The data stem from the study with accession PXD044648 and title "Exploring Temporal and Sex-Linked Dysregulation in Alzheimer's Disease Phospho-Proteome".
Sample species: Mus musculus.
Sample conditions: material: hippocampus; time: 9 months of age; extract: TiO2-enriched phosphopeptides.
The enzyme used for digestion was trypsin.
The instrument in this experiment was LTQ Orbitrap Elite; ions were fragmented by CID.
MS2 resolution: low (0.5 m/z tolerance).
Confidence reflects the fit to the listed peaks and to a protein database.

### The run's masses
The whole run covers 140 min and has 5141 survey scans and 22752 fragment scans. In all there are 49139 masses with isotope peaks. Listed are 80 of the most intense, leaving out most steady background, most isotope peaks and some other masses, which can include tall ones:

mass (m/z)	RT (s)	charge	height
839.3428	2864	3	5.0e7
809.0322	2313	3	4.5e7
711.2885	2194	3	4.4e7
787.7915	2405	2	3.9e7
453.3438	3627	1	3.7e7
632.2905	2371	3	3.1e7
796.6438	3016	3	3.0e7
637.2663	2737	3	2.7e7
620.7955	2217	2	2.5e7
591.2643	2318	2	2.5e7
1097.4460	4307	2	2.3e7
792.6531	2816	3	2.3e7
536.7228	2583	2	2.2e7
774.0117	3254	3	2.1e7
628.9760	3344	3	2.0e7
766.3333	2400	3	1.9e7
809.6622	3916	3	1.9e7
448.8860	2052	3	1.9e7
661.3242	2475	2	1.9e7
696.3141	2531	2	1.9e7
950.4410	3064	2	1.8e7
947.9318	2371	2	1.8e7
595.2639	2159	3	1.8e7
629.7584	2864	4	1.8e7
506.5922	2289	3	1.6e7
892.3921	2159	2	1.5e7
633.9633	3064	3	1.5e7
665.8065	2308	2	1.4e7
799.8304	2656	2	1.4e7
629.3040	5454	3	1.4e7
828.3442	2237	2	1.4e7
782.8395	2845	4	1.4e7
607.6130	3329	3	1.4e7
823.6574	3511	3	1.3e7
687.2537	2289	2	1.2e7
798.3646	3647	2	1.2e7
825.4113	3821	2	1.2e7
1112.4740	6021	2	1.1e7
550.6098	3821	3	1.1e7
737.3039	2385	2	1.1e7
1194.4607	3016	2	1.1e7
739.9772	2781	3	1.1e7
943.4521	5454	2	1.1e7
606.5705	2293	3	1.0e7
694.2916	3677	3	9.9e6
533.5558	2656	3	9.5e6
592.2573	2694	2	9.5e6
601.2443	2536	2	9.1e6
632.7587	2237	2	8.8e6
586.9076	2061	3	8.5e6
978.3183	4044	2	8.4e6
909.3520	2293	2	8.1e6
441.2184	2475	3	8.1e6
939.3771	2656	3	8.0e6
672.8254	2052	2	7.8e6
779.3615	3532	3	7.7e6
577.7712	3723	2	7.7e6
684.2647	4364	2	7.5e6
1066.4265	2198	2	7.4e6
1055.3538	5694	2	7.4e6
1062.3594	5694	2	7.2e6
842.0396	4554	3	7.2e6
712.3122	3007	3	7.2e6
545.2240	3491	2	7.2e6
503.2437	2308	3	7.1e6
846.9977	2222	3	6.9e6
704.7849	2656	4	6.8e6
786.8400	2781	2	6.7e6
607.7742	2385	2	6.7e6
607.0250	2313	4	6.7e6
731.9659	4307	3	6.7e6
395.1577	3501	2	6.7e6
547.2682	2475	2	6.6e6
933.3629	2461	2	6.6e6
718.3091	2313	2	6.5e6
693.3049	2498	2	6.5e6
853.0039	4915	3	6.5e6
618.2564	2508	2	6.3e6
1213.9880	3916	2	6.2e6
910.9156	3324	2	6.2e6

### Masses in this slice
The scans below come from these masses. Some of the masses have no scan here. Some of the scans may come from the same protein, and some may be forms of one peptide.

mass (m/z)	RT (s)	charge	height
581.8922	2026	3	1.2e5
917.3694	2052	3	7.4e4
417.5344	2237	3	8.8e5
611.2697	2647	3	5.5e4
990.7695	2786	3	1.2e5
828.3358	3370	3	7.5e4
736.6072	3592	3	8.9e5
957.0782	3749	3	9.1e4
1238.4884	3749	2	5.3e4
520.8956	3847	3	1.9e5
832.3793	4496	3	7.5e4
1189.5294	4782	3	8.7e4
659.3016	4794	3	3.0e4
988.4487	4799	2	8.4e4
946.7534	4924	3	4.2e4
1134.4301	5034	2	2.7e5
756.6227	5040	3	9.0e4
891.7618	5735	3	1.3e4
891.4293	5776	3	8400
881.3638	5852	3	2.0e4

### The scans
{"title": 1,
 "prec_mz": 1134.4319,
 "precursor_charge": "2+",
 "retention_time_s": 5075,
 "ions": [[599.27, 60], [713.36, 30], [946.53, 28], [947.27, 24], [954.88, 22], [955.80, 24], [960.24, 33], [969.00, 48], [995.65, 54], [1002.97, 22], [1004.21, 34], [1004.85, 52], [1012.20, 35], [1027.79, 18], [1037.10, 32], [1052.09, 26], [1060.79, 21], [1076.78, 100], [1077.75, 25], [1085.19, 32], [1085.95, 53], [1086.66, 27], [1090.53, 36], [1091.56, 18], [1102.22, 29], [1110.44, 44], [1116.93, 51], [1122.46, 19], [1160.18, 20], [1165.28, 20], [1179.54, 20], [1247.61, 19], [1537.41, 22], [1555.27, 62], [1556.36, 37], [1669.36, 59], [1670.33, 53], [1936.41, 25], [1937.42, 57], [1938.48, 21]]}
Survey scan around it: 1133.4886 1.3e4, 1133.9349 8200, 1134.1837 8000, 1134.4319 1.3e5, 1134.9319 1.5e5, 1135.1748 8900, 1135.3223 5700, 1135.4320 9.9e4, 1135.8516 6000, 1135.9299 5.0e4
Proposed peptide: EAAGGNDS(ph)S(ph)GATS(ph)PINPAVALE
Match probability: 60%
Alternatives: EAAGGNDS(ph)SGAT(ph)S(ph)PINPAVALE (prob. 10%); EAAGGNDSS(ph)GAT(ph)S(ph)PINPAVALE (prob. 10%)
Protein: Neural cell adhesion molecule L1 (L1cam, P11627), if the peptide is right
Identified fragments for the first candidate:
599.27	y6
713.36	y7
1085.19	precursor-H3PO4++
1090.53	y10
1091.56	y10 iso1
1160.18	b12-H2O
1537.41	b15-H2O
1555.27	b15
1556.36	b15 iso1
1669.36	b16
1670.33	b16 iso1
1936.41	b19

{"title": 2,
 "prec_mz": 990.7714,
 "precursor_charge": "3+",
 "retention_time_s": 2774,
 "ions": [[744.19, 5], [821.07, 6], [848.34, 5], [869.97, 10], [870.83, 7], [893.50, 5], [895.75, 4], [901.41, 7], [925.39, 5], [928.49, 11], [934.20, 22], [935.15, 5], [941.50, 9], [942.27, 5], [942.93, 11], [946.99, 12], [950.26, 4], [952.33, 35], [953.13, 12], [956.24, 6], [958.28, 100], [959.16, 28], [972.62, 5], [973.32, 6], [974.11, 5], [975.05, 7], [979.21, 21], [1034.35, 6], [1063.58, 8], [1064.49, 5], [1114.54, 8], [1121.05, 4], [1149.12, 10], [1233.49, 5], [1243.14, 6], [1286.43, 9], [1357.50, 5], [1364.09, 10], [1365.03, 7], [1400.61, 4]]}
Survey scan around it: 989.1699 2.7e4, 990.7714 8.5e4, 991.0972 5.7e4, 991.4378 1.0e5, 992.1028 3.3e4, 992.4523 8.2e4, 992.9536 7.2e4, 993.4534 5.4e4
Proposed peptide: AVSNDNEDTNGDGVHEITSRDS(ph)PVHPK
Match probability: 70%
Alternatives: AVSNDNEDTNGDGVHEITS(ph)RDSPVHPK (prob. 10%); AVSNDNEDTNGDGVHEIT(ph)SRDSPVHPK (prob. 5%)
Protein: Jouberin (Ahi1, Q8K3E5)
Identified fragments for the first candidate:
821.07	y15-H3PO4++
869.97	y15++
934.20	y25+++
946.99	y17-H2O++
958.28	precursor-H3PO4+++
1063.58	y19++
1121.05	y20++
1364.09	b25++ or b26-H3PO4++
1400.61	y25++

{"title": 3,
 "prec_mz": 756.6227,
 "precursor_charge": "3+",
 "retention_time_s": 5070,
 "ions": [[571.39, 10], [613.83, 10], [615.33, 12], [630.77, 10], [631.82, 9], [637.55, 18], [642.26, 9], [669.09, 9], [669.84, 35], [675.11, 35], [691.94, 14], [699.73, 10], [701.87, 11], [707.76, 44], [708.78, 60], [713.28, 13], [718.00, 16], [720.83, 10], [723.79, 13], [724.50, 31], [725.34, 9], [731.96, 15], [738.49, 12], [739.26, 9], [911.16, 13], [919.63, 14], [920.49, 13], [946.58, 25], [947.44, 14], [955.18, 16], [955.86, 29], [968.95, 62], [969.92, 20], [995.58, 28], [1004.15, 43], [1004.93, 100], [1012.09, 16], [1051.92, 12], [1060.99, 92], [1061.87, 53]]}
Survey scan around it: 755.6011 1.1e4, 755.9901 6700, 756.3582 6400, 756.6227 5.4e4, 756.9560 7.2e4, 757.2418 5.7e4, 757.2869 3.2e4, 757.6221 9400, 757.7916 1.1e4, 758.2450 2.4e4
Proposed peptide: EAAGGNDS(ph)SGAT(ph)S(ph)PINPAVALE
Match probability: 20%
Alternatives: EAAGGNDSS(ph)GAT(ph)S(ph)PINPAVALE (prob. 15%); EAAGGNDS(ph)S(ph)GATS(ph)PINPAVALE (prob. 15%)
Protein: Neural cell adhesion molecule L1 (L1cam, P11627), if the peptide is right
Identified fragments for the first candidate:
615.33	b7
713.28	y7
968.95	b19++
995.58	b20-H2O++
1004.15	b20++
1012.09	b21-H3PO4++
1060.99	b21++

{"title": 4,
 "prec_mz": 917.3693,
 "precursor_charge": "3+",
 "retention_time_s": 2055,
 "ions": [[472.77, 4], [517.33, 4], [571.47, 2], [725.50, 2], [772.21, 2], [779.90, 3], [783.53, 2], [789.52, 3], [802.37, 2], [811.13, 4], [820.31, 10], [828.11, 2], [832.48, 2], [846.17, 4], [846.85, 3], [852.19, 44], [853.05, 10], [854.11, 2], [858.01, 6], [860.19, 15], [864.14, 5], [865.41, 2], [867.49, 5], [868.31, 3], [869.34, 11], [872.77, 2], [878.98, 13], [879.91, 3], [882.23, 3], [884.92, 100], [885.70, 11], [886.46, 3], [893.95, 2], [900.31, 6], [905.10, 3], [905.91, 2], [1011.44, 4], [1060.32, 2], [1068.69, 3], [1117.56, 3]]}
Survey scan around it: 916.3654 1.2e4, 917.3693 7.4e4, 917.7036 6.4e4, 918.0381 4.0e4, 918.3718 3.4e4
Proposed peptide: AVEEQGDDQDS(ph)EKS(ph)KPAGSDGERR
Match probability: 75%
Alternatives: AVEEQGDDQDS(ph)EKSKPAGS(ph)DGERR (prob. 10%)
Protein: Heterogeneous nuclear ribonucleoprotein U-like protein 2 (Hnrnpul2, Q00PI9)
Identified fragments for the first candidate:
472.77	y9++
517.33	y4
832.48	y14++
884.92	precursor-H3PO4+++
905.10	y16-H3PO4++
1117.56	b20++

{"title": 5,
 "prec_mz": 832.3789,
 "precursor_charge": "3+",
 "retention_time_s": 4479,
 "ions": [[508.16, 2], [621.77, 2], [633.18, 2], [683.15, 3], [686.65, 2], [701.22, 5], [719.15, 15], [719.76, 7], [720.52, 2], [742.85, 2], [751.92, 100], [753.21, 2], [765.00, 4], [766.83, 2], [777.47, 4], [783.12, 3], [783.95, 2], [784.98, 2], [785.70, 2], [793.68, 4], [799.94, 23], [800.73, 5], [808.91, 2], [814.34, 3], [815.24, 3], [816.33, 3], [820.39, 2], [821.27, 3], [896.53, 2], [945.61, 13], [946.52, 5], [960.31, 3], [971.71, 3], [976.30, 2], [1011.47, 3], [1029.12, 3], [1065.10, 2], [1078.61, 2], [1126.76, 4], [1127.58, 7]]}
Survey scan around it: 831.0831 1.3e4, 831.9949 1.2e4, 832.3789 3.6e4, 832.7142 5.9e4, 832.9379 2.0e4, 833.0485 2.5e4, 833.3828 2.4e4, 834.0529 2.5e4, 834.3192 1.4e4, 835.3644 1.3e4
Proposed peptide: LEPVS(ph)PPS(ph)PPHADPELELAPSR
Match probability: 55%
Alternatives: n/a
Protein: Nuclear receptor corepressor 2 (Ncor2, Q9WU42), if the peptide is right
Identified fragments:
719.15	y20-H3PO4+++
751.92	y20+++
765.00	y14++
799.94	precursor-H3PO4+++
945.61	y17++
1011.47	y9
1029.12	y18++
1126.76	y10

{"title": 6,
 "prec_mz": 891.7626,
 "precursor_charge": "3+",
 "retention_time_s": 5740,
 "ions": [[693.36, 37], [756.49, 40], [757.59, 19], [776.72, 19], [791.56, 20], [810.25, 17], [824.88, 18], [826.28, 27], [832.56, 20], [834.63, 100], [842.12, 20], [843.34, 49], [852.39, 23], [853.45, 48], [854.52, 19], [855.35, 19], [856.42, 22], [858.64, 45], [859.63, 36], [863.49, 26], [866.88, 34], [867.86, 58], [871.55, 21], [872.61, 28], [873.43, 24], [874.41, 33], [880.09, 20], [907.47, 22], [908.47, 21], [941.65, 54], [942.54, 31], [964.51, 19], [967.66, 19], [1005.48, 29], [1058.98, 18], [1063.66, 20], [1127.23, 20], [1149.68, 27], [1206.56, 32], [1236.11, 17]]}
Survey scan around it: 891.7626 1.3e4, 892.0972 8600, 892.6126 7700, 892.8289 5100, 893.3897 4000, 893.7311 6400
Proposed peptide: VS(ph)PVNDVDVGVYQLM(ox)QSEQLLSR isolated at M+1
Match probability: 45%
Alternatives: n/a
Protein: Charged multivesicular body protein 7 (Chmp7, Q8R1T1), if the peptide is right
Identified fragments:
693.36	b7-H3PO4
756.49	y12++
832.56	y7
834.63	y14++
858.64	precursor-H3PO4+++
907.47	b9-H3PO4
941.65	y16++
964.51	b10-H3PO4 or b17++
1005.48	b9
1149.68	b20++
1206.56	b21++

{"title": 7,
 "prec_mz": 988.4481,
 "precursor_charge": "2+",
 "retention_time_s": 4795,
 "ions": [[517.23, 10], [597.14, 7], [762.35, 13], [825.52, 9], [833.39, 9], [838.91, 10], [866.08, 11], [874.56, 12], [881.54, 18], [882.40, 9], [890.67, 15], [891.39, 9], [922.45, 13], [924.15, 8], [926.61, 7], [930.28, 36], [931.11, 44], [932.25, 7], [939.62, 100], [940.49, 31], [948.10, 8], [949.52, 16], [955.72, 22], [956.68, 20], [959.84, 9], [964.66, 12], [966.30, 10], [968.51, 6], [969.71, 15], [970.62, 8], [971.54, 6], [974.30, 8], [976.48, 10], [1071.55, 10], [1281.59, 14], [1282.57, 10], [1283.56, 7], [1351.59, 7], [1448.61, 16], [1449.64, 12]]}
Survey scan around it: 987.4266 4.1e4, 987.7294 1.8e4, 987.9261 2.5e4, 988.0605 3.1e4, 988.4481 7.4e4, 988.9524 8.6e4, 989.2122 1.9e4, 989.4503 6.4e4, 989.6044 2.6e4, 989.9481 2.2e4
Proposed peptide: EVAEVS(ph)PLS(ph)AANMSIAVK
Match probability: 98%
Alternatives: n/a
Protein: Voltage-dependent P/Q-type calcium channel subunit alpha-1A (Cacna1a, P97445)
Identified fragments:
517.23	y5
597.14	b6-H3PO4
762.35	y7
825.52	y16-H3PO4++
833.39	y8
838.91	y15++
874.56	y16++
924.15	y17++
939.62	precursor-H3PO4++
974.30	b9-H3PO4
1071.55	y10
1281.59	y12
1282.57	y12 iso1
1448.61	y13 or b14-H3PO4

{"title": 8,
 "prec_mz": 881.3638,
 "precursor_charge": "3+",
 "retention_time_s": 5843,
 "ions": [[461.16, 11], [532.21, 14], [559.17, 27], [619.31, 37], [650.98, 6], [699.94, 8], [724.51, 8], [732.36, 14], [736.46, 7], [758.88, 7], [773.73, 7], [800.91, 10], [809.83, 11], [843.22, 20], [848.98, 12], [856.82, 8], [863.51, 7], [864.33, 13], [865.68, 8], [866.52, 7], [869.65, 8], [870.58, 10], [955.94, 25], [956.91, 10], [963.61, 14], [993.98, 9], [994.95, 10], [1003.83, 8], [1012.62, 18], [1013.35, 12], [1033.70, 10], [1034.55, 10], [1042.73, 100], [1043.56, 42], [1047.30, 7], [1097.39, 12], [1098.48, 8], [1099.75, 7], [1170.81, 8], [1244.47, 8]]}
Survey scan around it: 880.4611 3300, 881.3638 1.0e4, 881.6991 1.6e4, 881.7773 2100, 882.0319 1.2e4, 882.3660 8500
Proposed peptide: S(ph)YNNPPC(cam)EENLFSDYISEVER
Match probability: 95%
Alternatives: n/a
Protein: Glutamate receptor ionotropic, NMDA 2B (Grin2b, Q01097)
Identified fragments:
461.16	b4-H3PO4
532.21	y4
559.17	b4
619.31	y5
650.98	b11-H3PO4++
699.94	b11++
724.51	b12-H3PO4++
732.36	y6
736.46	y12++
773.73	b12++
800.91	y13++
848.98	precursor-H3PO4+++
865.68	y14++ or b14-H2O++
955.94	b15++
963.61	b16-H3PO4++
993.98	y16++
1012.62	b16++
1042.73	y17++
1097.39	y9
1098.48	y9 iso1
1099.75	y18++
1244.47	y10

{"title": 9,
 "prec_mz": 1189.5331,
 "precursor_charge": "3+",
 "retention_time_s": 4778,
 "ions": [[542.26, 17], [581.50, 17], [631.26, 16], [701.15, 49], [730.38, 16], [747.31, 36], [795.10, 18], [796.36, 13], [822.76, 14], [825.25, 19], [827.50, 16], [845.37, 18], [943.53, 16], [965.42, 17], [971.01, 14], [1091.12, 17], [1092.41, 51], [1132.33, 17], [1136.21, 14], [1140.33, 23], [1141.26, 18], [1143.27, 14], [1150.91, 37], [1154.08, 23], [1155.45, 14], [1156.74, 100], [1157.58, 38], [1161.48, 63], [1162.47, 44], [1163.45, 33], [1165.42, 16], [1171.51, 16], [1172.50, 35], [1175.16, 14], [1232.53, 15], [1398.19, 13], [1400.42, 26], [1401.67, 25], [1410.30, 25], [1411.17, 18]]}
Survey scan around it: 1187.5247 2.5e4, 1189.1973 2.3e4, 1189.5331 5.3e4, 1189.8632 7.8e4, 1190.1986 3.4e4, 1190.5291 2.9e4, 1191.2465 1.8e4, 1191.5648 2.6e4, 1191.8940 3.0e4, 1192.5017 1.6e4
Proposed peptide: AGNLYDIS(ph)EDNS(ph)LQELDQPAAPVAVSSNASTTK isolated at M+1
Match probability: 75%
Alternatives: AGNLY(ph)DISEDNS(ph)LQELDQPAAPVAVSSNASTTK isolated at M+1 (prob. 10%); AGNLY(ph)DIS(ph)EDNSLQELDQPAAPVAVSSNASTTK isolated at M+1 (prob. 5%)
Protein: Glutamate receptor ionotropic, NMDA 2B (Grin2b, Q01097)
Identified fragments for the first candidate:
581.50	y12++
701.15	y15++
747.31	b7
795.10	y8
822.76	y17++
943.53	y19++
965.42	y10
1132.33	b19++
1140.33	b10-H2O
1141.26	b10-H2O iso1
1154.08	b21-H3PO4++
1155.45	y23-H3PO4++
1156.74	precursor-H3PO4+++
1161.48	y12
1162.47	y12 iso1
1232.53	y13
1400.42	y15
1410.30	y26++

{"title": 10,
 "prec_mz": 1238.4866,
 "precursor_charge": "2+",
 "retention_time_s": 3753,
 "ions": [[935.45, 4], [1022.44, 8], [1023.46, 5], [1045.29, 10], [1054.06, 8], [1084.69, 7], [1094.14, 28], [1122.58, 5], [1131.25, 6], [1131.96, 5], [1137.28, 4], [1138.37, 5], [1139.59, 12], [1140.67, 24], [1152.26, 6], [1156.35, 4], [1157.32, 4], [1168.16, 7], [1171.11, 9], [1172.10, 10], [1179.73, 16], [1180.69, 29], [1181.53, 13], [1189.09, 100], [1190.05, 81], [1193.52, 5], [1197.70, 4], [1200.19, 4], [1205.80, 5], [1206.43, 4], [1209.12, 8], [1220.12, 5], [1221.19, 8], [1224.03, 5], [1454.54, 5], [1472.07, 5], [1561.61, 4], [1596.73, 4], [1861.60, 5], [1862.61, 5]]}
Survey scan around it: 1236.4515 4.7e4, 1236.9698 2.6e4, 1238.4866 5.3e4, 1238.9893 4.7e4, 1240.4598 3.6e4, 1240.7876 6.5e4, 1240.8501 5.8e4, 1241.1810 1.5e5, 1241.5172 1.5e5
Proposed peptide: SSDPDLSVNS(ph)DQESGVEDLSC(cam)R
Match probability: 75%
Alternatives: SSDPDLS(ph)VNSDQESGVEDLSC(cam)R (prob. 10%)
Protein: Phosphatidylinositol-3-phosphate phosphatase MTMR7 (Mtmr7, Q9Z2C9)
Identified fragments for the first candidate:
935.45	y8
1022.44	y9
1023.46	y9 iso1
1045.29	y18++ or y19-H3PO4++
1094.14	y19++
1189.09	precursor-H3PO4++
1454.54	b13
1561.61	y13
1861.60	y16
1862.61	y16 iso1

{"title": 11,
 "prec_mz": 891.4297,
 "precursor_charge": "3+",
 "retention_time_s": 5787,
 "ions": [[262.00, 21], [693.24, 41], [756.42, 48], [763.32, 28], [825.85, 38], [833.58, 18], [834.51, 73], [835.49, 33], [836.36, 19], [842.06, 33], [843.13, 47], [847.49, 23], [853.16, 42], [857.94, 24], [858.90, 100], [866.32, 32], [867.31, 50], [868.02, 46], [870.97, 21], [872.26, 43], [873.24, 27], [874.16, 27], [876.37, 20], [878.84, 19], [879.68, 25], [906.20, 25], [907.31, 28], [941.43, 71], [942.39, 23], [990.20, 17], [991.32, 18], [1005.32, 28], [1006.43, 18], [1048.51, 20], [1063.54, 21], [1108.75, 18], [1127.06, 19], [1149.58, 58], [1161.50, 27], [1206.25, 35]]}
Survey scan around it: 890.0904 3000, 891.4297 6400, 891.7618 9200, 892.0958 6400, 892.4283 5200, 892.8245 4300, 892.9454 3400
Proposed peptide: VS(ph)PVNDVDVGVYQLM(ox)QSEQLLSR
Match probability: 90%
Alternatives: n/a
Protein: Charged multivesicular body protein 7 (Chmp7, Q8R1T1)
Identified fragments:
262.00	y2
693.24	b7-H3PO4
756.42	y12++
763.32	a7
834.51	y14++
858.90	precursor-H3PO4+++
872.26	b16-H3PO4++
906.20	b8
907.31	b9-H3PO4
941.43	y16++
991.32	y17++
1005.32	b9
1006.43	b9 iso1
1048.51	y18++
1063.54	b11-H3PO4
1149.58	b20++
1161.50	b11
1206.25	b21++

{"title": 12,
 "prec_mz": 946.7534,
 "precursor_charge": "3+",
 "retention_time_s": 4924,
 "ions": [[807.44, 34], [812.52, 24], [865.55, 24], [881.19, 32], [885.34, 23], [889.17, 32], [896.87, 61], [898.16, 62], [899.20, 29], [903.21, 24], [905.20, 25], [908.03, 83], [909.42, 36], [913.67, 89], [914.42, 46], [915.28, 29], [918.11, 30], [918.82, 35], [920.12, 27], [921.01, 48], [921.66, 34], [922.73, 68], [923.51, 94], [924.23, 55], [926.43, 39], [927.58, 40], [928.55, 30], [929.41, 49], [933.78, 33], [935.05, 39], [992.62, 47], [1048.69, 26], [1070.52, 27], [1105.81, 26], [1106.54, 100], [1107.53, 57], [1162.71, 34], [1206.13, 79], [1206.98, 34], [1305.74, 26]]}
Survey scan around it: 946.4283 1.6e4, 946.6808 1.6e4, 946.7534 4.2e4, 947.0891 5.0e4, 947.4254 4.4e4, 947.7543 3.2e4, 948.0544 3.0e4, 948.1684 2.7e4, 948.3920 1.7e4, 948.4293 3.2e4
Proposed peptide: LDAQSLNLSQEDFDRYMSGQTS(ph)PR
Match probability: 40%
Alternatives: LDAQSLNLSQEDFDRY(ph)MSGQTSPR (prob. 20%); LDAQSLNLSQEDFDRYMS(ph)GQTSPR (prob. 20%); LDAQSLNLSQEDFDRYMSGQT(ph)SPR (prob. 5%)
Protein: Rab5 GDP/GTP exchange factor (Rabgef1, Q9JM13)
Identified fragments for the first candidate:
812.52	y7
885.34	y14++
914.42	precursor-H3PO4+++
992.62	y16++
1048.69	b18-H2O++ or y17++
1070.52	b10
1105.81	y18++
1106.54	y9
1107.53	y9 iso1
1162.71	y19++
1206.13	y20++
1305.74	y22++

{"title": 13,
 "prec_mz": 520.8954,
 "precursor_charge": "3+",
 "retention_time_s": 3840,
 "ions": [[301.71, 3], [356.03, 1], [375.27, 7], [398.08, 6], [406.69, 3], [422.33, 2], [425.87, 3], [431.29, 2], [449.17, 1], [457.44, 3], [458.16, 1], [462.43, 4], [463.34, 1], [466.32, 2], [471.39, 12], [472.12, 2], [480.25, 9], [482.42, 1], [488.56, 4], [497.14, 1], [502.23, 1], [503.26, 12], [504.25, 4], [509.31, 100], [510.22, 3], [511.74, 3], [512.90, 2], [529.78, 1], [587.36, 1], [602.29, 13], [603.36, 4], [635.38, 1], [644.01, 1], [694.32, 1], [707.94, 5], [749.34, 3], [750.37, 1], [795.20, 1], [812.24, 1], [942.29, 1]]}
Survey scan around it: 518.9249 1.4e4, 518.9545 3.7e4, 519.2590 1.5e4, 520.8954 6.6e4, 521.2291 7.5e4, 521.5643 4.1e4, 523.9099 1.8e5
Proposed peptide: QHSY(ph)DTFVDLQK
Match probability: 50%
Alternatives: QHS(ph)YDTFVDLQK (prob. 50%)
Protein: Glutamate receptor ionotropic, NMDA 2B (Grin2b, Q01097)
Identified fragments for the first candidate:
301.71	y5++
375.27	y6++
406.69	b6++
425.87	y7++
471.39	b7-H2O++
480.25	b7++
503.26	y4
504.25	y4 iso1
602.29	y5
603.36	y5 iso1
749.34	y6
750.37	y6 iso1

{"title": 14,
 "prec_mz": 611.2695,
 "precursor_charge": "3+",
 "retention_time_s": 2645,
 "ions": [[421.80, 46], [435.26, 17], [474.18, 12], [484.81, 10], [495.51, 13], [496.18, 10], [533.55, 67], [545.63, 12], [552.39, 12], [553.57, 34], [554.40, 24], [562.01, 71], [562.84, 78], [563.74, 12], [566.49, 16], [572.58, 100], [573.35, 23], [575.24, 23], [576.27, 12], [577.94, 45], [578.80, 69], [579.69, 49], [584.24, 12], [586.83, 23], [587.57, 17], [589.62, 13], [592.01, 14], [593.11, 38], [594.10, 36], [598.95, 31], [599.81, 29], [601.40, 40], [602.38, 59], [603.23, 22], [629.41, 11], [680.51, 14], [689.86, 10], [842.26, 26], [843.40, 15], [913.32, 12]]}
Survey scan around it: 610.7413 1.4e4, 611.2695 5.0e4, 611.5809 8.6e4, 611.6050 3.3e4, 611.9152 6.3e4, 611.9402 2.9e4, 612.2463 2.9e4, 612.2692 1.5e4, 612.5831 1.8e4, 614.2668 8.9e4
Proposed peptide: SSSSSSSGVGS(ph)PAVTPTEK
Match probability: 25%
Alternatives: SSSS(ph)SSSGVGSPAVTPTEK (prob. 10%); S(ph)SSSSSSGVGSPAVTPTEK (prob. 10%); SSS(ph)SSSSGVGSPAVTPTEK (prob. 10%)
Protein: SLIT-ROBO Rho GTPase-activating protein 3 (Srgap3, Q812A2), if the peptide is right
Identified fragments for the first candidate:
421.80	y8++
474.18	y4
484.81	y10-H3PO4++
495.51	b12-H3PO4++ or b11++
533.55	y10++
575.24	y5
578.80	precursor-H3PO4+++
629.41	b14++

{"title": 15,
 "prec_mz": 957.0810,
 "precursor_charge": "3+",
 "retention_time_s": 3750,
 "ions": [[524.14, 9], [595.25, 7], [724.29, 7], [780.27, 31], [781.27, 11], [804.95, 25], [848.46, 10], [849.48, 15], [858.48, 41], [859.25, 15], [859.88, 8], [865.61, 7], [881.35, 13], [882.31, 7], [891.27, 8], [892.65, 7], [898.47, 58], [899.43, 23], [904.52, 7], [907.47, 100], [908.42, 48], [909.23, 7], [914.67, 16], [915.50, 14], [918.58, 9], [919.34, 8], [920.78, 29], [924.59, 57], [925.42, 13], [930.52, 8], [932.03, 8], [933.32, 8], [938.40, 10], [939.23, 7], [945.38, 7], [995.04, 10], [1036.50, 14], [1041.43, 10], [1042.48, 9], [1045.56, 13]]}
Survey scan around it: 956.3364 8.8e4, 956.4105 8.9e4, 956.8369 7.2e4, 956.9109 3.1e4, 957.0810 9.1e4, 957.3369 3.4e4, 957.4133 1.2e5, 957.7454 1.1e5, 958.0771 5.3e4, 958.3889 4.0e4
Proposed peptide: VRPYIAEGESDTDS(ph)DLC(cam)TPC(cam)GPPPR
Match probability: 25%
Alternatives: VRPYIAEGES(ph)DTDSDLC(cam)TPC(cam)GPPPR (prob. 25%); VRPYIAEGESDT(ph)DSDLC(cam)TPC(cam)GPPPR (prob. 10%)
Protein: Isoform 12 of Potassium voltage-gated channel subfamily KQT member 2 (Kcnq2, Q9Z351-12) (or a close relative), if the peptide is right
Identified fragments for the first candidate:
780.27	y7
781.27	y7 iso1
849.48	b15-H2O++
858.48	b15++
881.35	y8
882.31	y8 iso1
914.67	b16++
924.59	precursor-H3PO4+++
995.04	b17++
1036.50	y19-H3PO4++ or b18-H2O++
1041.43	y9
1042.48	y9 iso1
1045.56	b18++

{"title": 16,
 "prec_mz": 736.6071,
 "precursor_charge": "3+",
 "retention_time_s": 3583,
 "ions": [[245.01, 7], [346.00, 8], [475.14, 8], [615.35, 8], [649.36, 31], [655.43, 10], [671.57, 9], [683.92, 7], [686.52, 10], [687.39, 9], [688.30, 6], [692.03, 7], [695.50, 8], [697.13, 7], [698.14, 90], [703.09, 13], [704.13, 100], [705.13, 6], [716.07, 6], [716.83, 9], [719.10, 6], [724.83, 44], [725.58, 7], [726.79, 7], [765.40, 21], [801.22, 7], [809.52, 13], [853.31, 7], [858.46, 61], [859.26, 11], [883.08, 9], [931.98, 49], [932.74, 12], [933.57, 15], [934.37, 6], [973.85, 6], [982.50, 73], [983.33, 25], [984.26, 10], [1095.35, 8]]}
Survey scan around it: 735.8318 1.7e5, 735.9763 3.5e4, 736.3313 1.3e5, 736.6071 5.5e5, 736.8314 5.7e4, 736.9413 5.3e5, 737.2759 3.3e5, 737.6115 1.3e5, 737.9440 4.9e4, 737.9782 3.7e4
Proposed peptide: DETFGEYRS(ph)LES(ph)DNEEK
Match probability: 80%
Alternatives: DETFGEY(ph)RSLES(ph)DNEEK (prob. 10%)
Protein: Neural cell adhesion molecule L1 (L1cam, P11627)
Identified fragments for the first candidate:
245.01	b2
346.00	b3
475.14	b4-H2O
655.43	b11-H3PO4++ or y15+++
683.92	y10++
695.50	b11-H2O++
703.09	y6-H3PO4
704.13	precursor-H3PO4+++
765.40	y11++
801.22	y6
809.52	y13-H3PO4++
853.31	b14-H3PO4++
858.46	y13++
883.08	y14-H3PO4++
931.98	y14++
933.57	y15-H3PO4++
982.50	y15++ or b16-H3PO4++

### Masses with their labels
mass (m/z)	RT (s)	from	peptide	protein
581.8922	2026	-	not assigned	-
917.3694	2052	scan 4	AVEEQGDDQDS(ph)EKS(ph)KPAGSDGERR (site uncertain)	Hnrnpul2
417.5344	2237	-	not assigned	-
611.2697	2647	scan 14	SSSSSSSGVGS(ph)PAVTPTEK (only a guess)	Srgap3, if the peptide is right
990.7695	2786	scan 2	AVSNDNEDTNGDGVHEITSRDS(ph)PVHPK (site uncertain)	Ahi1
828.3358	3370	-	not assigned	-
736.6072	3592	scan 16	DETFGEYRS(ph)LES(ph)DNEEK (site uncertain)	L1cam
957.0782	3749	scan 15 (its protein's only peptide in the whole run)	VRPYIAEGESDTDS(ph)DLC(cam)TPC(cam)GPPPR (only a guess)	Kcnq2 (or a close relative), if the peptide is right (rests on one peptide)
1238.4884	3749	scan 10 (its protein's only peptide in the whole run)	SSDPDLSVNS(ph)DQESGVEDLSC(cam)R (site uncertain)	Mtmr7 (rests on one peptide)
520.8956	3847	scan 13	QHSY(ph)DTFVDLQK (site uncertain)	Grin2b
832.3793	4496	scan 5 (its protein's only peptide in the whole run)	LEPVS(ph)PPS(ph)PPHADPELELAPSR (uncertain)	Ncor2, if the peptide is right (rests on one peptide)
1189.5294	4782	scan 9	AGNLYDIS(ph)EDNS(ph)LQELDQPAAPVAVSSNASTTK isolated at M+1 (site uncertain)	Grin2b
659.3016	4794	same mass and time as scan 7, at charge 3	EVAEVS(ph)PLS(ph)AANMSIAVK	Cacna1a
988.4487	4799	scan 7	EVAEVS(ph)PLS(ph)AANMSIAVK	Cacna1a
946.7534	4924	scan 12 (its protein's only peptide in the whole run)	LDAQSLNLSQEDFDRYMSGQTS(ph)PR (site uncertain)	Rabgef1 (rests on one peptide)
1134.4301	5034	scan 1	EAAGGNDS(ph)S(ph)GATS(ph)PINPAVALE (uncertain)	L1cam, if the peptide is right
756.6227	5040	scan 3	EAAGGNDS(ph)SGAT(ph)S(ph)PINPAVALE (only a guess)	L1cam, if the peptide is right
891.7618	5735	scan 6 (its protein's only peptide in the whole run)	VS(ph)PVNDVDVGVYQLM(ox)QSEQLLSR isolated at M+1 (only a guess)	Chmp7, if the peptide is right (rests on one peptide)
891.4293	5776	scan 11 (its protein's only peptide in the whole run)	VS(ph)PVNDVDVGVYQLM(ox)QSEQLLSR	Chmp7 (rests on one peptide)
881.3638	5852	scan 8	S(ph)YNNPPC(cam)EENLFSDYISEVER	Grin2b

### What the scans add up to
- Scans 8, 9 and 13: 3 peptides of Glutamate receptor ionotropic, NMDA 2B (Grin2b, Q01097). These scans cover residues 948-968, 1248-1280 and 1301-1312 of its 1482 residues.